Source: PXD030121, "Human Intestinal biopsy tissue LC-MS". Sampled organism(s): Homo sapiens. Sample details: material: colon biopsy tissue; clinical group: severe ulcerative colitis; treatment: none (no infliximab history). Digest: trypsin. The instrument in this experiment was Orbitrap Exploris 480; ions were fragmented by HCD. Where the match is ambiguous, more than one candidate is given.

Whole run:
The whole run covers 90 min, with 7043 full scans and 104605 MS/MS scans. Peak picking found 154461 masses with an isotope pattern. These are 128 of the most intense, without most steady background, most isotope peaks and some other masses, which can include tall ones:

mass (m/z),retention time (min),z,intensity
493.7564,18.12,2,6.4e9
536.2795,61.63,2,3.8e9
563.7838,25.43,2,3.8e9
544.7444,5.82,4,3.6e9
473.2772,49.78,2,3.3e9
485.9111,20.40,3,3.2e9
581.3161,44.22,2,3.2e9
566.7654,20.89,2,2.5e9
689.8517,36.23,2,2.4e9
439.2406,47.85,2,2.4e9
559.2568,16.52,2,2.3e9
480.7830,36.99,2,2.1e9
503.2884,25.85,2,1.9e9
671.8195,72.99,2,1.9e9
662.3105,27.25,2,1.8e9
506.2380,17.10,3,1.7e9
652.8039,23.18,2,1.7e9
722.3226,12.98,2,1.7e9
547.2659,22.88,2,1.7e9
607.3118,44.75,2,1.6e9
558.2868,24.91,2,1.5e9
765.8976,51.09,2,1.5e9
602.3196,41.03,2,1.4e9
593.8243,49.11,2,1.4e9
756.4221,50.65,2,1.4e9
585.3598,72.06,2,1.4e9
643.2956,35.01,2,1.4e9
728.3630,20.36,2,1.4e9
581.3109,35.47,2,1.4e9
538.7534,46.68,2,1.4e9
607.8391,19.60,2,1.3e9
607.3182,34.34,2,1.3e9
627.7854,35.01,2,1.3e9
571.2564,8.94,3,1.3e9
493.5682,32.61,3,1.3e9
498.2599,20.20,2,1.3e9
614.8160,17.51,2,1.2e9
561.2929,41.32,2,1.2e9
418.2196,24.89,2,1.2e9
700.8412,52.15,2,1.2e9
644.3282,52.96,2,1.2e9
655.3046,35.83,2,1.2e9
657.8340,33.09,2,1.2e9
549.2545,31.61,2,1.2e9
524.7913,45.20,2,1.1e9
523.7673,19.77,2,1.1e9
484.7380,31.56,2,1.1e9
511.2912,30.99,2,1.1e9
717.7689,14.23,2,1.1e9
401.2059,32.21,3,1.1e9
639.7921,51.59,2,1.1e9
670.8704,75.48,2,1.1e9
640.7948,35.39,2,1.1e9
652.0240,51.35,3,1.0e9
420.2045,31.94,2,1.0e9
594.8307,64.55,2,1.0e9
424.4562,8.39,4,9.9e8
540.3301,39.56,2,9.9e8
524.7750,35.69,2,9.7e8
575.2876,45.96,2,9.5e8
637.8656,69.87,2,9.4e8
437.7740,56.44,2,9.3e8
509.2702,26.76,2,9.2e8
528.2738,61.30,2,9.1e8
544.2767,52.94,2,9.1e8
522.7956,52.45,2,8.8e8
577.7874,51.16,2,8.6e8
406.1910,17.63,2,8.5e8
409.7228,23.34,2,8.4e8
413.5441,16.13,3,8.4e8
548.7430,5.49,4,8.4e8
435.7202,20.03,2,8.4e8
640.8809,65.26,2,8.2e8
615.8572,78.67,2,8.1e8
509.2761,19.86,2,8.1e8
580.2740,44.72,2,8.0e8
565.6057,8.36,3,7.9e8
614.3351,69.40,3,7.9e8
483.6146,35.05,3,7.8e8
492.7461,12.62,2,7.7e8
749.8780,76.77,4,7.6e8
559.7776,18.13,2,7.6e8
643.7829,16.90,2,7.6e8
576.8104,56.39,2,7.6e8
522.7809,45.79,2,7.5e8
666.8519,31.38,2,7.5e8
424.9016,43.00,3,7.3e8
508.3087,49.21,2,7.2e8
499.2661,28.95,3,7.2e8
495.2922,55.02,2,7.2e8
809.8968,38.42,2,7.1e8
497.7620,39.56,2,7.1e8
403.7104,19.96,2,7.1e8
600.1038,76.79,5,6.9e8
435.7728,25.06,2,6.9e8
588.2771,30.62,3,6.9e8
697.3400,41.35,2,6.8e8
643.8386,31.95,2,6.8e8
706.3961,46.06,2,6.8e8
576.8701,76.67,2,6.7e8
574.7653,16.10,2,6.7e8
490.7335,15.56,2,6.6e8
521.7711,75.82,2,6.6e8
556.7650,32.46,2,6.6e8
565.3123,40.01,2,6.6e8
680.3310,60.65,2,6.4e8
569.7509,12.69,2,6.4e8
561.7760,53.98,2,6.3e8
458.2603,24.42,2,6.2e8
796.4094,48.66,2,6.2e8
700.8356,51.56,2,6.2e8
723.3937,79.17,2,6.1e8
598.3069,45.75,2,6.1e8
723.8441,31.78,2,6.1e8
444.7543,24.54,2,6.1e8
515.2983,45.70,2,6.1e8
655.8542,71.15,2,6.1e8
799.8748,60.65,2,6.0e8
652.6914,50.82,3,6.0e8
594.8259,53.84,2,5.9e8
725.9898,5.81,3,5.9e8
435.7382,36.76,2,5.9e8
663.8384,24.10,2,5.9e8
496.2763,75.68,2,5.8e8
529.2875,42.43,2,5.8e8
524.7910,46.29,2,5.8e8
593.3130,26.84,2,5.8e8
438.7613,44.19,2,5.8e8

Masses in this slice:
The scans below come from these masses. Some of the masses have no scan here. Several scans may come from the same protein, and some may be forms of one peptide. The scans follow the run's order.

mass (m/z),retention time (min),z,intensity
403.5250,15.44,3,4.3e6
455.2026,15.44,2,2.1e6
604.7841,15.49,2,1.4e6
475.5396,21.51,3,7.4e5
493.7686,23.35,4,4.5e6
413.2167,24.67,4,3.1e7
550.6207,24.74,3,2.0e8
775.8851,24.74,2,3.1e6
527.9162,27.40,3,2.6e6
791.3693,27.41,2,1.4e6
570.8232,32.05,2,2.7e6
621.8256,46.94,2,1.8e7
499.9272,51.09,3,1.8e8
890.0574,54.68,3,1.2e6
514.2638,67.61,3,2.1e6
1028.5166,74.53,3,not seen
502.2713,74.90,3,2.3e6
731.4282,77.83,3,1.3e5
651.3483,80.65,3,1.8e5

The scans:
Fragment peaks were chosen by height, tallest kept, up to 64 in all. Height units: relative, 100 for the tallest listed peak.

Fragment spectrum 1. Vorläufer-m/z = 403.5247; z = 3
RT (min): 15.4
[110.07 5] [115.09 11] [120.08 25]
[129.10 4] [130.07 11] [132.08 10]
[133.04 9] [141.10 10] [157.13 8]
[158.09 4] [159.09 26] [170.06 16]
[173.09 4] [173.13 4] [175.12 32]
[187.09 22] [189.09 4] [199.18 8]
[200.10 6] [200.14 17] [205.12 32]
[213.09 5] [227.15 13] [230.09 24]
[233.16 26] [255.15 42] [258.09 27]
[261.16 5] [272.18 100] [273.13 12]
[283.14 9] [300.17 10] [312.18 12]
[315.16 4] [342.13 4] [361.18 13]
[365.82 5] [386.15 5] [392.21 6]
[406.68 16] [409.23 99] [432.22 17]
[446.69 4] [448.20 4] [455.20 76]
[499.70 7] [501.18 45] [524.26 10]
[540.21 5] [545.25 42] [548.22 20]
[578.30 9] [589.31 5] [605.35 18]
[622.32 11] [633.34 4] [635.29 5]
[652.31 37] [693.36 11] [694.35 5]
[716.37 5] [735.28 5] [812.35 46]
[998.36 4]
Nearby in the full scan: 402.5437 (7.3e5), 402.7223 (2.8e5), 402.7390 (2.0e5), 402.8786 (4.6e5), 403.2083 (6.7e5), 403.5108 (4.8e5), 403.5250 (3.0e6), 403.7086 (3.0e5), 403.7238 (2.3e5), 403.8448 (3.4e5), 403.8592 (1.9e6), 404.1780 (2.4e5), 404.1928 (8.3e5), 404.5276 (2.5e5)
Likeliest peptide: WIPC[Carbamidomethyl]QDPHR
Estimated confidence: secure, 99%
Could also be: none in contention
Source protein: Pantetheine hydrolase VNN2 (VNN2, O95498)
Labelled peaks:
mz,ion
110.07,imm H
133.04,imm C(cam)
158.09,y1-NH3
159.09,imm W
175.12,y1
205.12,y3^2
213.09,internal DP
230.09,internal PC[Carbamidomethyl]-CO
258.09,internal PC[Carbamidomethyl]
272.18,a2
300.17,b2
312.18,y2
386.15,internal PC[Carbamidomethyl]Q
392.21,y3-NH3
406.68,y6^2
409.23,y3
446.69,y7-NH3^2
455.20,y7^2
501.18,internal PC[Carbamidomethyl]QD
524.26,y4
635.29,y5-NH3
652.31,y5
735.28,internal PC[Carbamidomethyl]QDPH
812.35,y6

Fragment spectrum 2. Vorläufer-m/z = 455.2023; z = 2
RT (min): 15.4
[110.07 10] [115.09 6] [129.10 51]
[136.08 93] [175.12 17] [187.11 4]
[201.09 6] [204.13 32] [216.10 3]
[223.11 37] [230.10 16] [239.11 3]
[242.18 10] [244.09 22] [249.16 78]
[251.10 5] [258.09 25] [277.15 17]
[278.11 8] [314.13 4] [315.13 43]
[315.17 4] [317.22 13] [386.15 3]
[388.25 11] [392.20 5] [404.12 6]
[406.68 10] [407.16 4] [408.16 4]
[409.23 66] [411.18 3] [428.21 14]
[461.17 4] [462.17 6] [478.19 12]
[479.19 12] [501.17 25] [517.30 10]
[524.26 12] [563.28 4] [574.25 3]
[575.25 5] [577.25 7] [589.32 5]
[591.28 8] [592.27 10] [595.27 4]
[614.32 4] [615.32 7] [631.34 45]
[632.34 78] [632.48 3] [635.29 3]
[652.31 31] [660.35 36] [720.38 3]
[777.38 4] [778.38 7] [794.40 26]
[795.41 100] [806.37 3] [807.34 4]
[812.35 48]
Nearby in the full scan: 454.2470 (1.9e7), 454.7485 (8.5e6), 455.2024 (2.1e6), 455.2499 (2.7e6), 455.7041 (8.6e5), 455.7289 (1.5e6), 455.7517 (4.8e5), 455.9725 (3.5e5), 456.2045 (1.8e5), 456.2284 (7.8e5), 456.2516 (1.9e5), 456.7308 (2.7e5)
Relative to scan 1, the neutral mass is about 299.16 Da lighter. The two peak together, so the shorter may have broken off the longer in the ion source. Recurring here: that scan's y1, y3, y4, y5, y6 and y6^2.
Likeliest peptide: PC[Carbamidomethyl]QDPHR
Estimated confidence: probable, 95%
Could also be: none in contention
Source protein: Pantetheine hydrolase VNN2 (VNN2, O95498)
Labelled peaks:
mz,ion
110.07,imm H
175.12,y1
230.10,a2
258.09,b2
386.15,b3
392.20,y3-NH3
404.12,internal C[Carbamidomethyl]QD
406.68,y6^2
409.23,y3
501.17,b4
524.26,y4
635.29,y5-NH3
652.31,y5
812.35,y6

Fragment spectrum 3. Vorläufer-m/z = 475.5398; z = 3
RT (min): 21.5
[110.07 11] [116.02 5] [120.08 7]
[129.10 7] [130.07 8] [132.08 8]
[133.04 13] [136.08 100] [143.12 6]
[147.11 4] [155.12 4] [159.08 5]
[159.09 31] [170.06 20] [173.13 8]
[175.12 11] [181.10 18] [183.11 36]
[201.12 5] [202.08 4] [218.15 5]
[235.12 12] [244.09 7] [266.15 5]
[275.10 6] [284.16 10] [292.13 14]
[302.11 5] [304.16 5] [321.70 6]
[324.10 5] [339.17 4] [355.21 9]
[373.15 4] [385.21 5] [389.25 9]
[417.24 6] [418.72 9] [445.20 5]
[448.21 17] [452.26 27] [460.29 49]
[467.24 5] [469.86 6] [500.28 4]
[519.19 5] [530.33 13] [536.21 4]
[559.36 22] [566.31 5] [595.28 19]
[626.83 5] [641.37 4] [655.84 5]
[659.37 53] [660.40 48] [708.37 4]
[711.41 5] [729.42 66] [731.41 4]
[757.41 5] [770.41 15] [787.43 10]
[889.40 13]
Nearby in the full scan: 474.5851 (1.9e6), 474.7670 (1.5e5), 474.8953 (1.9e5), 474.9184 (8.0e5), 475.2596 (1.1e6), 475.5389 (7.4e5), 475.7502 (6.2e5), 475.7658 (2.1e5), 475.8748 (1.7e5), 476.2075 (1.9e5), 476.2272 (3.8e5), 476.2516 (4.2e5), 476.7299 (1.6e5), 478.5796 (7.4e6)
Likeliest peptide: WDAYC[Carbamidomethyl]YNPHAK
Estimated confidence: secure, 99%
Could also be: none in contention
Source protein: Tumor necrosis factor-inducible gene 6 protein (TNFAIP6, P98066)
Labelled peaks:
mz,ion
110.07,imm H
129.10,y1-H2O
133.04,imm C(cam)
136.08,imm Y
147.11,y1
159.09,imm W
201.12,y2-NH3
218.15,y2
302.11,b2
355.21,y3
373.15,b3
445.20,y7^2
452.26,y4
469.86,parent-NH3^3
536.21,b4
566.31,y5
889.40,y7

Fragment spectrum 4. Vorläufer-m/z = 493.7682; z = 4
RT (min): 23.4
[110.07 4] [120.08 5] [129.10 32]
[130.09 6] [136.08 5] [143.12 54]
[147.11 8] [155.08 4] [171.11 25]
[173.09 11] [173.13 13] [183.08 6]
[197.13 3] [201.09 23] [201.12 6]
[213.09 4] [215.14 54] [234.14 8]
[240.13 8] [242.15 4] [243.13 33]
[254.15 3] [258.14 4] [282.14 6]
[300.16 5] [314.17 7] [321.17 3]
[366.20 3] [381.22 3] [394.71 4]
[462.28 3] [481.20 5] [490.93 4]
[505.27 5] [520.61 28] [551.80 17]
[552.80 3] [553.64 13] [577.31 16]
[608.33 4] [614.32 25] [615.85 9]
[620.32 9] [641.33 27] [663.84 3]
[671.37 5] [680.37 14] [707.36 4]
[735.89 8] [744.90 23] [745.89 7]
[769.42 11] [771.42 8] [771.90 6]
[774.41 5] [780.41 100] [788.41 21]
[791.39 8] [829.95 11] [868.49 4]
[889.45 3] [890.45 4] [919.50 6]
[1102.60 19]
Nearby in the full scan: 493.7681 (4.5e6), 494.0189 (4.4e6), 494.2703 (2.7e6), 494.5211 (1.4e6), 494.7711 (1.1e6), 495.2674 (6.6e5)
Likeliest peptide: LEAVAEEKPHVKPYFSK
Estimated confidence: secure, 99%
Could also be: none in contention
Source protein: Myosin light chain kinase, smooth muscle (MYLK, Q15746)
Labelled peaks:
mz,ion
110.07,imm H
120.08,imm F
129.10,y1-H2O
130.09,y1-NH3
136.08,imm Y
143.12,internal AV-CO
147.11,y1
171.11,internal AV
173.09,internal EA-CO
183.08,internal EA-H2O
201.09,internal EA
215.14,a2
234.14,y2
240.13,internal EK-H2O
242.15,internal AVA
243.13,b2
258.14,internal EK
282.14,internal EAV-H2O
300.16,internal EAV
314.17,b3
321.17,y5^2
381.22,y3
462.28,internal KPHV
520.61,y13^3
551.80,y9^2
553.64,y14^3
577.31,y15^3
615.85,y10^2
620.32,y16^3
641.33,y5
671.37,y11-H2O^2
680.37,y11^2
735.89,y12-H2O^2
744.90,y12^2
769.42,y6
771.90,y13-NH3^2
780.41,y13^2
829.95,y14^2
868.49,y7
1102.60,y9

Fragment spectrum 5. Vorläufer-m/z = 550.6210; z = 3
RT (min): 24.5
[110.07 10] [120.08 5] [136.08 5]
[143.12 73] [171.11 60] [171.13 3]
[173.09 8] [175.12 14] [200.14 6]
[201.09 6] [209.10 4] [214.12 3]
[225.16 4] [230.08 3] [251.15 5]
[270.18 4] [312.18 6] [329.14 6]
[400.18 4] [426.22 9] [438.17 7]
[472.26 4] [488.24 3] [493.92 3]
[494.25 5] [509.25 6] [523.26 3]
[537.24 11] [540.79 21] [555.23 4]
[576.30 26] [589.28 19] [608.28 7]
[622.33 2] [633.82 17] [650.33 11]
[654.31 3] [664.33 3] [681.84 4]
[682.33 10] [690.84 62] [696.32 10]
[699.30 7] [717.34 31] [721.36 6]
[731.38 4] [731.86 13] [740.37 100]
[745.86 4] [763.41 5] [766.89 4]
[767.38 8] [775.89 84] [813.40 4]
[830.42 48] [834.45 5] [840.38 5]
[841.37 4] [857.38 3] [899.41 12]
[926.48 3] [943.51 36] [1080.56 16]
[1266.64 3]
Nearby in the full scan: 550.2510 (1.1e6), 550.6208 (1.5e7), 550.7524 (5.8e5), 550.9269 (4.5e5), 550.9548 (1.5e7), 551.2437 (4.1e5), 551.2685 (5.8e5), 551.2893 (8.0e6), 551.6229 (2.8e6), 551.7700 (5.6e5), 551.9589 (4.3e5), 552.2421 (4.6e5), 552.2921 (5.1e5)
Likeliest peptide: VAVNDAHLLQYNHR
Estimated confidence: secure, 99%
Could also be: none in contention
Source protein: Galectin-3 (LGALS3, P17931)
Labelled peaks:
mz,ion
110.07,imm H
136.08,imm Y
143.12,a2
171.11,b2
175.12,y1
209.10,internal AH
214.12,internal VN
230.08,internal ND
251.15,internal HL
270.18,b3
312.18,y2
329.14,internal VND
400.18,internal AVND
426.22,y3
438.17,internal NDAH
472.26,y7^2
493.92,y12^3
540.79,y8^2
576.30,y9^2
589.28,y4
633.82,y10^2
681.84,y11-H2O^2
682.33,y11-NH3^2
690.84,y11^2
717.34,y5
731.38,y12-H2O^2
731.86,y12-NH3^2
740.37,y12^2
766.89,y13-H2O^2
767.38,y13-NH3^2
775.89,y13^2
813.40,y6-NH3
830.42,y6
926.48,y7-NH3
943.51,y7
1080.56,y8
1266.64,y10

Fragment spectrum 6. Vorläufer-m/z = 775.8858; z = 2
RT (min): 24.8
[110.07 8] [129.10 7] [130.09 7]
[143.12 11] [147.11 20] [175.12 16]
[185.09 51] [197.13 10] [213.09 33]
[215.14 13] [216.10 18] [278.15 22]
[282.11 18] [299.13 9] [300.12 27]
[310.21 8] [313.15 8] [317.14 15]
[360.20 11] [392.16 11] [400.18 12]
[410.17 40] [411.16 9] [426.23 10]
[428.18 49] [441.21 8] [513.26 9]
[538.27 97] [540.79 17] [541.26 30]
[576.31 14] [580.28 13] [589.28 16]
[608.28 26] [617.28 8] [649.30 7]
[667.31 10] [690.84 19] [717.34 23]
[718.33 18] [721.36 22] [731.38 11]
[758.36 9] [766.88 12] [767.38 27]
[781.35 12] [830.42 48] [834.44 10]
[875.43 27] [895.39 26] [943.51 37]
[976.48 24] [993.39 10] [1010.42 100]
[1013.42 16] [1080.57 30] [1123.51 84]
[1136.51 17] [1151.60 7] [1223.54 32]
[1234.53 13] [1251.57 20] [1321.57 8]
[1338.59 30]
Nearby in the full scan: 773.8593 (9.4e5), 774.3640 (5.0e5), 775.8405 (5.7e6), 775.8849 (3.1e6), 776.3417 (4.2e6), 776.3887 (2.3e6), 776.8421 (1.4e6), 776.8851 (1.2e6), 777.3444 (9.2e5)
Against scan 5, the neutral mass is about 99.08 Da lighter. The two peak together, so the shorter may have broken off the longer in the ion source. Recurring here: scan 5's y4, y5, y6, y7, y8, y8^2, y9^2 and y11^2.
Likeliest peptide: AVNDAHLLQYNHR
Estimated confidence: probable, 90%
Could also be: none in contention
Source protein: Galectin-3 (LGALS3, P17931)
Labelled peaks:
mz,ion
110.07,imm H
143.12,a2
175.12,y1
400.18,b4
540.79,y8^2
576.31,y9^2
580.28,a6
589.28,y4
608.28,b6
690.84,y11^2
717.34,y5
721.36,b7
731.38,y12-H2O^2
766.88,parent-H2O^2
767.38,parent-NH3^2
830.42,y6
834.44,b8
943.51,y7
1080.57,y8
1151.60,y9

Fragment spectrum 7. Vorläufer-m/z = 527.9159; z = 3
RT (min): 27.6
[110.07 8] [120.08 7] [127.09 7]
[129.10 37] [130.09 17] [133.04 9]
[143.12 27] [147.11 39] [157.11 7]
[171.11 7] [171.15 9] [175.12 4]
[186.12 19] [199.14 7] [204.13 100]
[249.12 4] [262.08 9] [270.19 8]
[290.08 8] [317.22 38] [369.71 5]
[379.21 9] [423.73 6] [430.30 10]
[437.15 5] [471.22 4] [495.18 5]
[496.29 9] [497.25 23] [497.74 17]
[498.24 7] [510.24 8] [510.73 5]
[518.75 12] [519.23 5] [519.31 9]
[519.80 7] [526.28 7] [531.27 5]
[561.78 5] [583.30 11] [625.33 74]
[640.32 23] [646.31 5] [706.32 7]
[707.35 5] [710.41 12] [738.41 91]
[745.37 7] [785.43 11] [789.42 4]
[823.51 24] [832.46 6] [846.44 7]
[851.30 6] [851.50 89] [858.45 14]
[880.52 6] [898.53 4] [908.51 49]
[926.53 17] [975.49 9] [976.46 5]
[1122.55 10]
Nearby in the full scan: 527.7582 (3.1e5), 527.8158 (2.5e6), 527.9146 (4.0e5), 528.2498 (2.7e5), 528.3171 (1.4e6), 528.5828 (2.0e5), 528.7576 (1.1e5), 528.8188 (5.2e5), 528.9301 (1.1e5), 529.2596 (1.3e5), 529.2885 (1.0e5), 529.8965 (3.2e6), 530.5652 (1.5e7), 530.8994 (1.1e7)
Likeliest peptide: AVC[Carbamidomethyl]EFEGGHLATYK
Estimated confidence: probable, 90%
Could also be: none in contention
Source protein: Tumor necrosis factor-inducible gene 6 protein (TNFAIP6, P98066)
Labelled peaks:
mz,ion
110.07,imm H
120.08,imm F
129.10,y1-H2O
130.09,y1-NH3
133.04,imm C(cam)
143.12,a2
147.11,y1
171.11,b2
423.73,y8^2
561.78,y10^2
706.32,y12^2
789.42,y7
846.44,y8
975.49,y9
1122.55,y10
Probable second peptide in the scan: RIPEEILGK (2+, m/z 527.82): y2 204.13, b2 270.19, y3 317.22, y4 430.30, b5 625.33, b6 738.41, y7 785.43, b7 851.50, y8 898.53, b8 908.51

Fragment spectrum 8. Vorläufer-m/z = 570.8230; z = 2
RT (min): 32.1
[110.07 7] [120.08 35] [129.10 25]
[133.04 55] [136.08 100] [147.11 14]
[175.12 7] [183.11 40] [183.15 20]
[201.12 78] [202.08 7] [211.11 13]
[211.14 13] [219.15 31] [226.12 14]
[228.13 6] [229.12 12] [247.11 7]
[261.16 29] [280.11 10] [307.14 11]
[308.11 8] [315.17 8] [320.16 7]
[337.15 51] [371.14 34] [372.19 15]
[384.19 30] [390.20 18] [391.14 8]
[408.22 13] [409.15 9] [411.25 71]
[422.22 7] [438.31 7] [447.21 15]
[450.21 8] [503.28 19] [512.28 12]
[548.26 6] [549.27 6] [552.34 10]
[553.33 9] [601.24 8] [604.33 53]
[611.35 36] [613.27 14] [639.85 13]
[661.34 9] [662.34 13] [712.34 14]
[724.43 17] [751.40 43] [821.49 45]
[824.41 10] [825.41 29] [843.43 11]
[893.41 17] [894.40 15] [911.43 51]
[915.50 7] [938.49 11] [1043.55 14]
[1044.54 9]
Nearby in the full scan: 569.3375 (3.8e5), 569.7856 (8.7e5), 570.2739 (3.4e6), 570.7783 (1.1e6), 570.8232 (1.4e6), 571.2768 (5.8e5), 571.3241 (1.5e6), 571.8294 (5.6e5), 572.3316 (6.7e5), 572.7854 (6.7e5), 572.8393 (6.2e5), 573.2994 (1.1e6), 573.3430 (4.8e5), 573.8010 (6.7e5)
Likeliest peptide: VGYPIVKPGPN
Estimated confidence: secure, 99%
Could also be: none in contention
Source protein: Tumor necrosis factor-inducible gene 6 protein (TNFAIP6, P98066)
Labelled peaks:
mz,ion
129.10,a2
136.08,imm Y
320.16,b3
384.19,y4
411.25,y8^2
438.31,internal PIVK
512.28,y5
611.35,y6
724.43,y7
821.49,y8

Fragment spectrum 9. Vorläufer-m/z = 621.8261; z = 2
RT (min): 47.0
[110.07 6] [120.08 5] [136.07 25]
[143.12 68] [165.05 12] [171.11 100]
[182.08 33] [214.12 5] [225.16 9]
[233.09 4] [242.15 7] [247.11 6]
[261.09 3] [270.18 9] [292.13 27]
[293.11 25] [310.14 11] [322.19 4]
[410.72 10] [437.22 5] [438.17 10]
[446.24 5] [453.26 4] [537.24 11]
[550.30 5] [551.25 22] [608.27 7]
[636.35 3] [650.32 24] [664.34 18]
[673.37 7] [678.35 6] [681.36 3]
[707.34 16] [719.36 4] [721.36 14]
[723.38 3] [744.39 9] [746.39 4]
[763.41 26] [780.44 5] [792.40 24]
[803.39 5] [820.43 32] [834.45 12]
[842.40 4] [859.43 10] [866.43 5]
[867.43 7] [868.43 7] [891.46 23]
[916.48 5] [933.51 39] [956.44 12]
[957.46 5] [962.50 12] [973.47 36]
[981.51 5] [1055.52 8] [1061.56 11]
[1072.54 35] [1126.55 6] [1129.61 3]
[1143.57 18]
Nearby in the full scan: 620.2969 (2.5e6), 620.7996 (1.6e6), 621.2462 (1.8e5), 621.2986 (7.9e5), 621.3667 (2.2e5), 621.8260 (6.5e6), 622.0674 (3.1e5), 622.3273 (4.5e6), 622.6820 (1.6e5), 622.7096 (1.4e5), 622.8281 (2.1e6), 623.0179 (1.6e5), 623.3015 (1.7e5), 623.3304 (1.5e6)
Relative to scan 5, this peptide measures about 407.20 Da lighter. Shared peaks include that scan's b2 and b3. Shifted by that mass: that scan's y4 to 182.08 (y1 here), y5 to 310.14 (y2 here), y8 to 673.37 (y5 here), y10 to 859.43 (y7 here).
Likeliest peptide: VAVNDAHLLQY
Estimated confidence: secure, 99%
Could also be: none in contention
Source protein: Galectin-3 (LGALS3, P17931)
Labelled peaks:
mz,ion
110.07,imm H
136.07,imm Y
143.12,a2
171.11,b2
182.08,y1
214.12,internal VN
242.15,internal LQ
270.18,b3
292.13,y2-H2O
293.11,y2-NH3
310.14,y2
322.19,internal AHL
410.72,b8^2
437.22,internal DAHL
438.17,internal NDAH
673.37,y5
707.34,b7
744.39,y6
820.43,b8
842.40,y7-NH3
859.43,y7
916.48,b9-NH3
933.51,b9
956.44,y8-NH3
973.47,y8
1061.56,b10
1072.54,y9
1126.55,y10-NH3
1143.57,y10

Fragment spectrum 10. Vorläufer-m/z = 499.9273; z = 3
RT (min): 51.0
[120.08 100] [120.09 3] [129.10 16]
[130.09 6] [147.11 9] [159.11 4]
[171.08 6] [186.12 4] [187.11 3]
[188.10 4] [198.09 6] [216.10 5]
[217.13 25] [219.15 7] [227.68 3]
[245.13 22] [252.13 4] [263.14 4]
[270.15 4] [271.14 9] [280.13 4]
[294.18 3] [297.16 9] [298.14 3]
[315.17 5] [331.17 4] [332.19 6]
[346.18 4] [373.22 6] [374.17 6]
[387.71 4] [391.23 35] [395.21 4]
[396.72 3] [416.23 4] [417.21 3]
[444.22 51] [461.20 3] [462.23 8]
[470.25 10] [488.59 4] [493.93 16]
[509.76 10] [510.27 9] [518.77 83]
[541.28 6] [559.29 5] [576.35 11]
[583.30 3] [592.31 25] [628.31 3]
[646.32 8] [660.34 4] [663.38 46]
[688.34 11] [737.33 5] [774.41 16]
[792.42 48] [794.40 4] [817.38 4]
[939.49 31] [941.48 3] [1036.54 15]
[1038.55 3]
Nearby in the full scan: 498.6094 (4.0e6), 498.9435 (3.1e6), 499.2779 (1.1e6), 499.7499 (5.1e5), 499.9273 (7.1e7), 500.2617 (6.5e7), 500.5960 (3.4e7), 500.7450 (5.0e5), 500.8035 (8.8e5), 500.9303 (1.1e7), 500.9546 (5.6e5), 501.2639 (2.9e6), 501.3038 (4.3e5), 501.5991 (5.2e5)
Likeliest peptide: QSVFPFESGKPFK
Estimated confidence: secure, 99%
Could also be: none in contention
Source protein: Galectin-3 (LGALS3, P17931)
Labelled peaks:
mz,ion
120.08,imm F
129.10,y1-H2O
130.09,y1-NH3
147.11,y1
159.11,internal SV-CO
186.12,internal GK
187.11,internal SV
188.10,a2
198.09,b2-H2O
216.10,b2
217.13,internal FP-CO
245.13,internal FP
294.18,y2
297.16,b3-H2O
298.14,b3-NH3
315.17,b3
332.19,y6^2
373.22,y3-H2O
374.17,internal PFE
387.71,y7-H2O^2
391.23,y3
395.21,y10^3
396.72,y7^2
444.22,b4-H2O
461.20,internal PFES
462.23,b4
470.25,y8^2
493.93,parent-H2O^3
509.76,y9-H2O^2
518.77,y9^2
541.28,b5-H2O
559.29,b5
576.35,y5
583.30,y10-H2O^2
592.31,y10^2
663.38,y6
688.34,b6-H2O
774.41,y7-H2O
792.42,y7
817.38,b7-H2O
939.49,y8
1036.54,y9

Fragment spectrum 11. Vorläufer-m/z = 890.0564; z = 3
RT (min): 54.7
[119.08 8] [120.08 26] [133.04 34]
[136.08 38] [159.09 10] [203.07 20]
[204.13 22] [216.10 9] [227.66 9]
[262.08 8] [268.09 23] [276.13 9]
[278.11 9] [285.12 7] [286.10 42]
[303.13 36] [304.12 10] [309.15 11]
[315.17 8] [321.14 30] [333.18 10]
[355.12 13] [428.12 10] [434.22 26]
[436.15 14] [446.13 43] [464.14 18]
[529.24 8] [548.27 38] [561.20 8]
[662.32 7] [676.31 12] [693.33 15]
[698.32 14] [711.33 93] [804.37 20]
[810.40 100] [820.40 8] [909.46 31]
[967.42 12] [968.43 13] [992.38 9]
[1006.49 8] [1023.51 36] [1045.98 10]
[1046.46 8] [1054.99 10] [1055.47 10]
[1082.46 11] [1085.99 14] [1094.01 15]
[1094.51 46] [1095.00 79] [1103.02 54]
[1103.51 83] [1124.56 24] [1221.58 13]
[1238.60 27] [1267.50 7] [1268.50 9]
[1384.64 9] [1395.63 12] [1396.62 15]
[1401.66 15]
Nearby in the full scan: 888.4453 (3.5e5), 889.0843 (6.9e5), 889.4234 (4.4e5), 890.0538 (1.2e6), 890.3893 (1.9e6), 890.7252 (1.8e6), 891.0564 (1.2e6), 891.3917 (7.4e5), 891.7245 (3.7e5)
Likeliest peptide: DSTC[Carbamidomethyl]PPNGYFQYNTNVVYNTEGK
Estimated confidence: secure, 99%
Could also be: none in contention
Source protein: Pantetheine hydrolase VNN2 (VNN2, O95498)
Labelled peaks:
mz,ion
120.08,imm F
133.04,imm C(cam)
136.08,imm Y
203.07,b2
204.13,y2
216.10,internal NT
262.08,internal TC[Carbamidomethyl]
276.13,internal FQ
278.11,internal YN
286.10,b3-H2O
304.12,b3
309.15,internal PPN
315.17,y3-H2O
333.18,y3
434.22,y4
436.15,a4
446.13,b4-H2O
464.14,b4
529.24,internal PPNGY
548.27,y5
561.20,b5
676.31,internal PPNGYF
693.33,y6-H2O
711.33,y6
810.40,y7
909.46,y8
992.38,b9
1006.49,y9-NH3
1023.51,y9
1045.98,y18-NH3^2
1094.01,y19-H2O^2
1094.51,y19-NH3^2
1103.02,y19^2
1103.51,y19^2+i
1124.56,y10
1221.58,y11-NH3
1238.60,y11
1267.50,b11
1268.50,b11+i
1384.64,y12-NH3
1401.66,y12

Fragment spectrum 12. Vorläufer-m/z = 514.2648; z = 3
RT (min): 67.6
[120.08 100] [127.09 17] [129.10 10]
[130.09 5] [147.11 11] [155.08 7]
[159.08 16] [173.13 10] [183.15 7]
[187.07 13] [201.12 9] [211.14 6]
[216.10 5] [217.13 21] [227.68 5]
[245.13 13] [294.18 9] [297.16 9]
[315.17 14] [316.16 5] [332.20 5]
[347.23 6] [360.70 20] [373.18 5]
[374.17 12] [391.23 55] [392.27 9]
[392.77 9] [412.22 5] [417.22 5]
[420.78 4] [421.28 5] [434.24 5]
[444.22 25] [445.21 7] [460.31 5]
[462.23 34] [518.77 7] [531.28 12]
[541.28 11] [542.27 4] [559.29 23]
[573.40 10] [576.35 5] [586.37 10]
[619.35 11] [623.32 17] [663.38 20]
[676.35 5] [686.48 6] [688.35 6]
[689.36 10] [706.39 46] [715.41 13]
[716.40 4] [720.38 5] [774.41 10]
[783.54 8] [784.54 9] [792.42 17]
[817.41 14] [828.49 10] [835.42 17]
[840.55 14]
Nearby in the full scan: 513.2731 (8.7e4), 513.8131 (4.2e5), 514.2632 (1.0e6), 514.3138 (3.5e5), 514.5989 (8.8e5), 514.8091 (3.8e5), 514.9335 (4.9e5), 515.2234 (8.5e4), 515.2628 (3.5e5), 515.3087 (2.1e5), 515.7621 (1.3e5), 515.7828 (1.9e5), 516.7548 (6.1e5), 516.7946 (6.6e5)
Compared with scan 10, this peptide measures about 43.01 Da heavier. Recurring here: scan 10's b2, b3, b4, b5, y1, y2 and y3. Shifted by that mass: scan 10's y5 to 619.35, y6 to 706.39, y7 to 835.42.
Likeliest peptide: QSVFPFESGK[Carbamyl]PFK
Estimated confidence: probable, 90%
Could also be: none in contention
Source protein: Galectin-3 (LGALS3, P17931)
Labelled peaks:
mz,ion
120.08,imm F
129.10,y1-H2O
130.09,y1-NH3
147.11,y1
216.10,b2
217.13,internal FP-CO
245.13,internal FP
294.18,y2
297.16,b3-H2O
315.17,b3
316.16,internal SGK[Carbamyl]
374.17,internal PFE
391.23,y3
434.24,a4
444.22,b4-H2O
445.21,b4-NH3
462.23,b4
541.28,b5-H2O
559.29,b5
619.35,y5
688.35,b6-H2O
689.36,y6-NH3
706.39,y6
817.41,y7-H2O
835.42,y7

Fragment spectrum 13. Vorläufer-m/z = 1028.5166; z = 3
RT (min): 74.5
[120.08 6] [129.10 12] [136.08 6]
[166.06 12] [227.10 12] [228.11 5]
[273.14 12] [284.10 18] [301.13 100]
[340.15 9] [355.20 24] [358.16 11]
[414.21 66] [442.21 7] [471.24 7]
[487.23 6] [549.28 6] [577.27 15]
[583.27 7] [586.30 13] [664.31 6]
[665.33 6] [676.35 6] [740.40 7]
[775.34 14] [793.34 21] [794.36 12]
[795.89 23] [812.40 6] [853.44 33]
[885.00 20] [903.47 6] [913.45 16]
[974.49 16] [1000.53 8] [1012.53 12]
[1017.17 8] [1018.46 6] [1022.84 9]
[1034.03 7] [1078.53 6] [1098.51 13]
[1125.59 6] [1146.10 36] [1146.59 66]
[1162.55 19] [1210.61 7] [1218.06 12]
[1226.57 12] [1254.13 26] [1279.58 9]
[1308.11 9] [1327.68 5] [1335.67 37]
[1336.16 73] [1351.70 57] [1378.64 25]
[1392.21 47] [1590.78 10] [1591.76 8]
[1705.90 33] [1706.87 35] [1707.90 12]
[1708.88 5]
Likeliest peptide: YHLYSEPQFNVPEKPELVTFNTAFGR
Estimated confidence: secure, 99%
Could also be: none in contention
Source protein: Pantetheine hydrolase VNN2 (VNN2, O95498)
Labelled peaks:
mz,ion
120.08,imm F
136.08,imm Y
227.10,internal EP
273.14,a2
301.13,b2
355.20,internal PEK
414.21,b3
487.23,internal PQFN
549.28,a4
577.27,b4
583.27,b9^2
586.30,internal PQFNV
664.31,b5
665.33,y6
676.35,y12^2
740.40,y13^2
775.34,b6-H2O
793.34,b6
794.36,b13-NH3^2
812.40,y7
853.44,y15^2
913.45,y8
1012.53,y9
1018.46,b8
1022.84,parent-NH3^3
1125.59,y10
1146.10,y20^2
1210.61,y21^2
1254.13,y22^2
1279.58,b10
1335.67,y23^2
1336.16,y23^2+i
1351.70,y12
1378.64,b11
1392.21,y24^2
1705.90,y15

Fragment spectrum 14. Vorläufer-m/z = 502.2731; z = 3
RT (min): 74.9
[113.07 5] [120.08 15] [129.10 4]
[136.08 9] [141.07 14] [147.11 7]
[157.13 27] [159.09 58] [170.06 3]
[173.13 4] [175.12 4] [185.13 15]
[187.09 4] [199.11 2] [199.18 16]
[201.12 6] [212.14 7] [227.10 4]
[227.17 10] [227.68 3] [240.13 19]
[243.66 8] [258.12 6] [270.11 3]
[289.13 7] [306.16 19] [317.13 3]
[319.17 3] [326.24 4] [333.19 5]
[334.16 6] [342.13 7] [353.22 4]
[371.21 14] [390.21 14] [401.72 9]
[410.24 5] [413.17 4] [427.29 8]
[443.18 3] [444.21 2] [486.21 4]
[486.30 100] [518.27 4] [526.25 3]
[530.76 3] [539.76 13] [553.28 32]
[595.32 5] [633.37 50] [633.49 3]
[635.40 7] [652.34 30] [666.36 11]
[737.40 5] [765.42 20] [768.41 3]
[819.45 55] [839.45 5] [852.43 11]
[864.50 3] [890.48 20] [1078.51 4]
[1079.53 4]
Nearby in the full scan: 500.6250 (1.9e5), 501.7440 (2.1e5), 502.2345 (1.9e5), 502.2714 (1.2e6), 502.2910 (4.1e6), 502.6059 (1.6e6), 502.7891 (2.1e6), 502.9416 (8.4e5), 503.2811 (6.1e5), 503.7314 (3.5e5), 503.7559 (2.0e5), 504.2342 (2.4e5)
Likeliest peptide: IIVTPEDALYGWK
Estimated confidence: secure, 99%
Could also be: none in contention
Source protein: Pantetheine hydrolase VNN2 (VNN2, O95498)
Labelled peaks:
mz,ion
129.10,y1-H2O
136.08,imm Y
147.11,y1
159.09,imm W
199.18,a2
227.17,b2
326.24,b3
333.19,y2
342.13,internal PED
390.21,y3
413.17,internal PEDA
427.29,b4
526.25,internal PEDAL
530.76,y9-H2O^2
539.76,y9^2
553.28,y4
666.36,y5
737.40,y6
768.41,b7
839.45,b8
852.43,y7
1078.51,y9
Probable second peptide in the scan: LAWFPLTR (2+, m/z 502.29): y1 175.12, b2 185.13, b3 371.21, y4 486.30, b4 518.27, y5 633.37, y6 819.45, y7 890.48

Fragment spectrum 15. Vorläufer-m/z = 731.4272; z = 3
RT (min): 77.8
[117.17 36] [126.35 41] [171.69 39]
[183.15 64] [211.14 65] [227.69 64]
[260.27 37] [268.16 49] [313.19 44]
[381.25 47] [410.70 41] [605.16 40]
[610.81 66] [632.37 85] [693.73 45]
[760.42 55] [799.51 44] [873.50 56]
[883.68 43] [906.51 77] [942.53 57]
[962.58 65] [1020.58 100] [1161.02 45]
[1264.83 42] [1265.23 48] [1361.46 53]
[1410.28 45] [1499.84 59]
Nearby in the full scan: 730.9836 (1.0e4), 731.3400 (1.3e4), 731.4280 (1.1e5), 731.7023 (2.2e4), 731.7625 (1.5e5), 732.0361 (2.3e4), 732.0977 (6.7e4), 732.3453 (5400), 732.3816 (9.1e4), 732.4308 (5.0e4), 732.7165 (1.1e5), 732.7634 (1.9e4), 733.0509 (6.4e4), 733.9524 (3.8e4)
Likeliest peptide: LPVAPSKPTAPIFLQGLSDLK
Estimated confidence: probable, 90%
Could also be: none in contention
Source protein: Myosin light chain kinase, smooth muscle (MYLK, Q15746)
Labelled peaks:
mz,ion
183.15,a2
211.14,b2
268.16,internal PVA
313.19,internal PSK
381.25,b4
632.37,y6
760.42,y7
873.50,y8
906.51,y17^2
962.58,b10
1020.58,y9
1499.84,y14

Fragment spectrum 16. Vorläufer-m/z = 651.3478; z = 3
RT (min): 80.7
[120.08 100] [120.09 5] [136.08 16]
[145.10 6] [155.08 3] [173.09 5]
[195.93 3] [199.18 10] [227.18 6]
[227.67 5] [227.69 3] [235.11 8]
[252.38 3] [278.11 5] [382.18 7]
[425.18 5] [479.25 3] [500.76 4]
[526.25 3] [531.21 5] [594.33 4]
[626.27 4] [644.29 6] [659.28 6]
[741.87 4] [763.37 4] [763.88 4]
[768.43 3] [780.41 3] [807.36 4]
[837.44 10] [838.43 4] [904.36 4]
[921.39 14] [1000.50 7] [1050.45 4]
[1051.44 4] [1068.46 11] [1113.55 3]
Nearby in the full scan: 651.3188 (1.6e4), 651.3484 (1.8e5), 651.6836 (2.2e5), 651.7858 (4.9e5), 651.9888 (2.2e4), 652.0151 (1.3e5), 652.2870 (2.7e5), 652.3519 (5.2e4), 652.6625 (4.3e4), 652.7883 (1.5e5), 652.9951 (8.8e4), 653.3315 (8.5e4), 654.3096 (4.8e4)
Likeliest peptide: IIVTPEDALYGWK[Carbamyl]FTR
Estimated confidence: outside chance, 35%
Could also be: none in contention
Source protein: Pantetheine hydrolase VNN2 (VNN2, O95498), if the peptide is right
Labelled peaks:
mz,ion
120.08,imm F
136.08,imm Y
199.18,a2
227.18,b2
500.76,y7^2
526.25,internal PEDAL
594.33,y4
763.37,y12^2
768.43,b7
780.41,y5
837.44,y6
1000.50,y7

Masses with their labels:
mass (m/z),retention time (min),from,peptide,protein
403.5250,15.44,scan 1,WIPC[Carbamidomethyl]QDPHR,VNN2
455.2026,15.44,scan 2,PC[Carbamidomethyl]QDPHR,VNN2
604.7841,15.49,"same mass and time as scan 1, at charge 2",WIPC[Carbamidomethyl]QDPHR,VNN2
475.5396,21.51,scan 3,WDAYC[Carbamidomethyl]YNPHAK,TNFAIP6
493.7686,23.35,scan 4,LEAVAEEKPHVKPYFSK,MYLK
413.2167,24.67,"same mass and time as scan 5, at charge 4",VAVNDAHLLQYNHR,LGALS3
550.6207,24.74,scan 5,VAVNDAHLLQYNHR,LGALS3
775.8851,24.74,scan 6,AVNDAHLLQYNHR,LGALS3
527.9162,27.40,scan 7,AVC[Carbamidomethyl]EFEGGHLATYK,TNFAIP6
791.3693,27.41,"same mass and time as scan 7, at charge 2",AVC[Carbamidomethyl]EFEGGHLATYK,TNFAIP6
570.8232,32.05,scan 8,VGYPIVKPGPN,TNFAIP6
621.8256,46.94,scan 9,VAVNDAHLLQY,LGALS3
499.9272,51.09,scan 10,QSVFPFESGKPFK,LGALS3
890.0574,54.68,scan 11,DSTC[Carbamidomethyl]PPNGYFQYNTNVVYNTEGK,VNN2
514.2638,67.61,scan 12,QSVFPFESGK[Carbamyl]PFK,LGALS3
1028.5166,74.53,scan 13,YHLYSEPQFNVPEKPELVTFNTAFGR,VNN2
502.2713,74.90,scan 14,IIVTPEDALYGWK,VNN2
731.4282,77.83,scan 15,LPVAPSKPTAPIFLQGLSDLK,MYLK
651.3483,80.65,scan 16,IIVTPEDALYGWK[Carbamyl]FTR (only a guess),"VNN2, if the peptide is right"

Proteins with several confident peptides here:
- Scans 1, 2, 11, 13 and 14: 5 peptides of Pantetheine hydrolase VNN2 (VNN2, O95498). These scans cover residues 75-87, 107-115, 150-172 and 180-205 of its 520 residues. Scan 16 may belong here too.
- Scans 3, 7 and 8: 3 peptides of Tumor necrosis factor-inducible gene 6 protein (TNFAIP6, P98066). These scans cover residues 56-69, 92-102 and 123-133 of its 277 residues.
- Scans 4 and 15: 2 peptides of Myosin light chain kinase, smooth muscle (MYLK, Q15746). These scans cover residues 613-633 and 1797-1813 of its 1914 residues.
- Scans 5, 6, 9, 10 and 12: 4 peptides of Galectin-3 (LGALS3, P17931). These scans cover residues 187-199 and 211-224 of its 250 residues.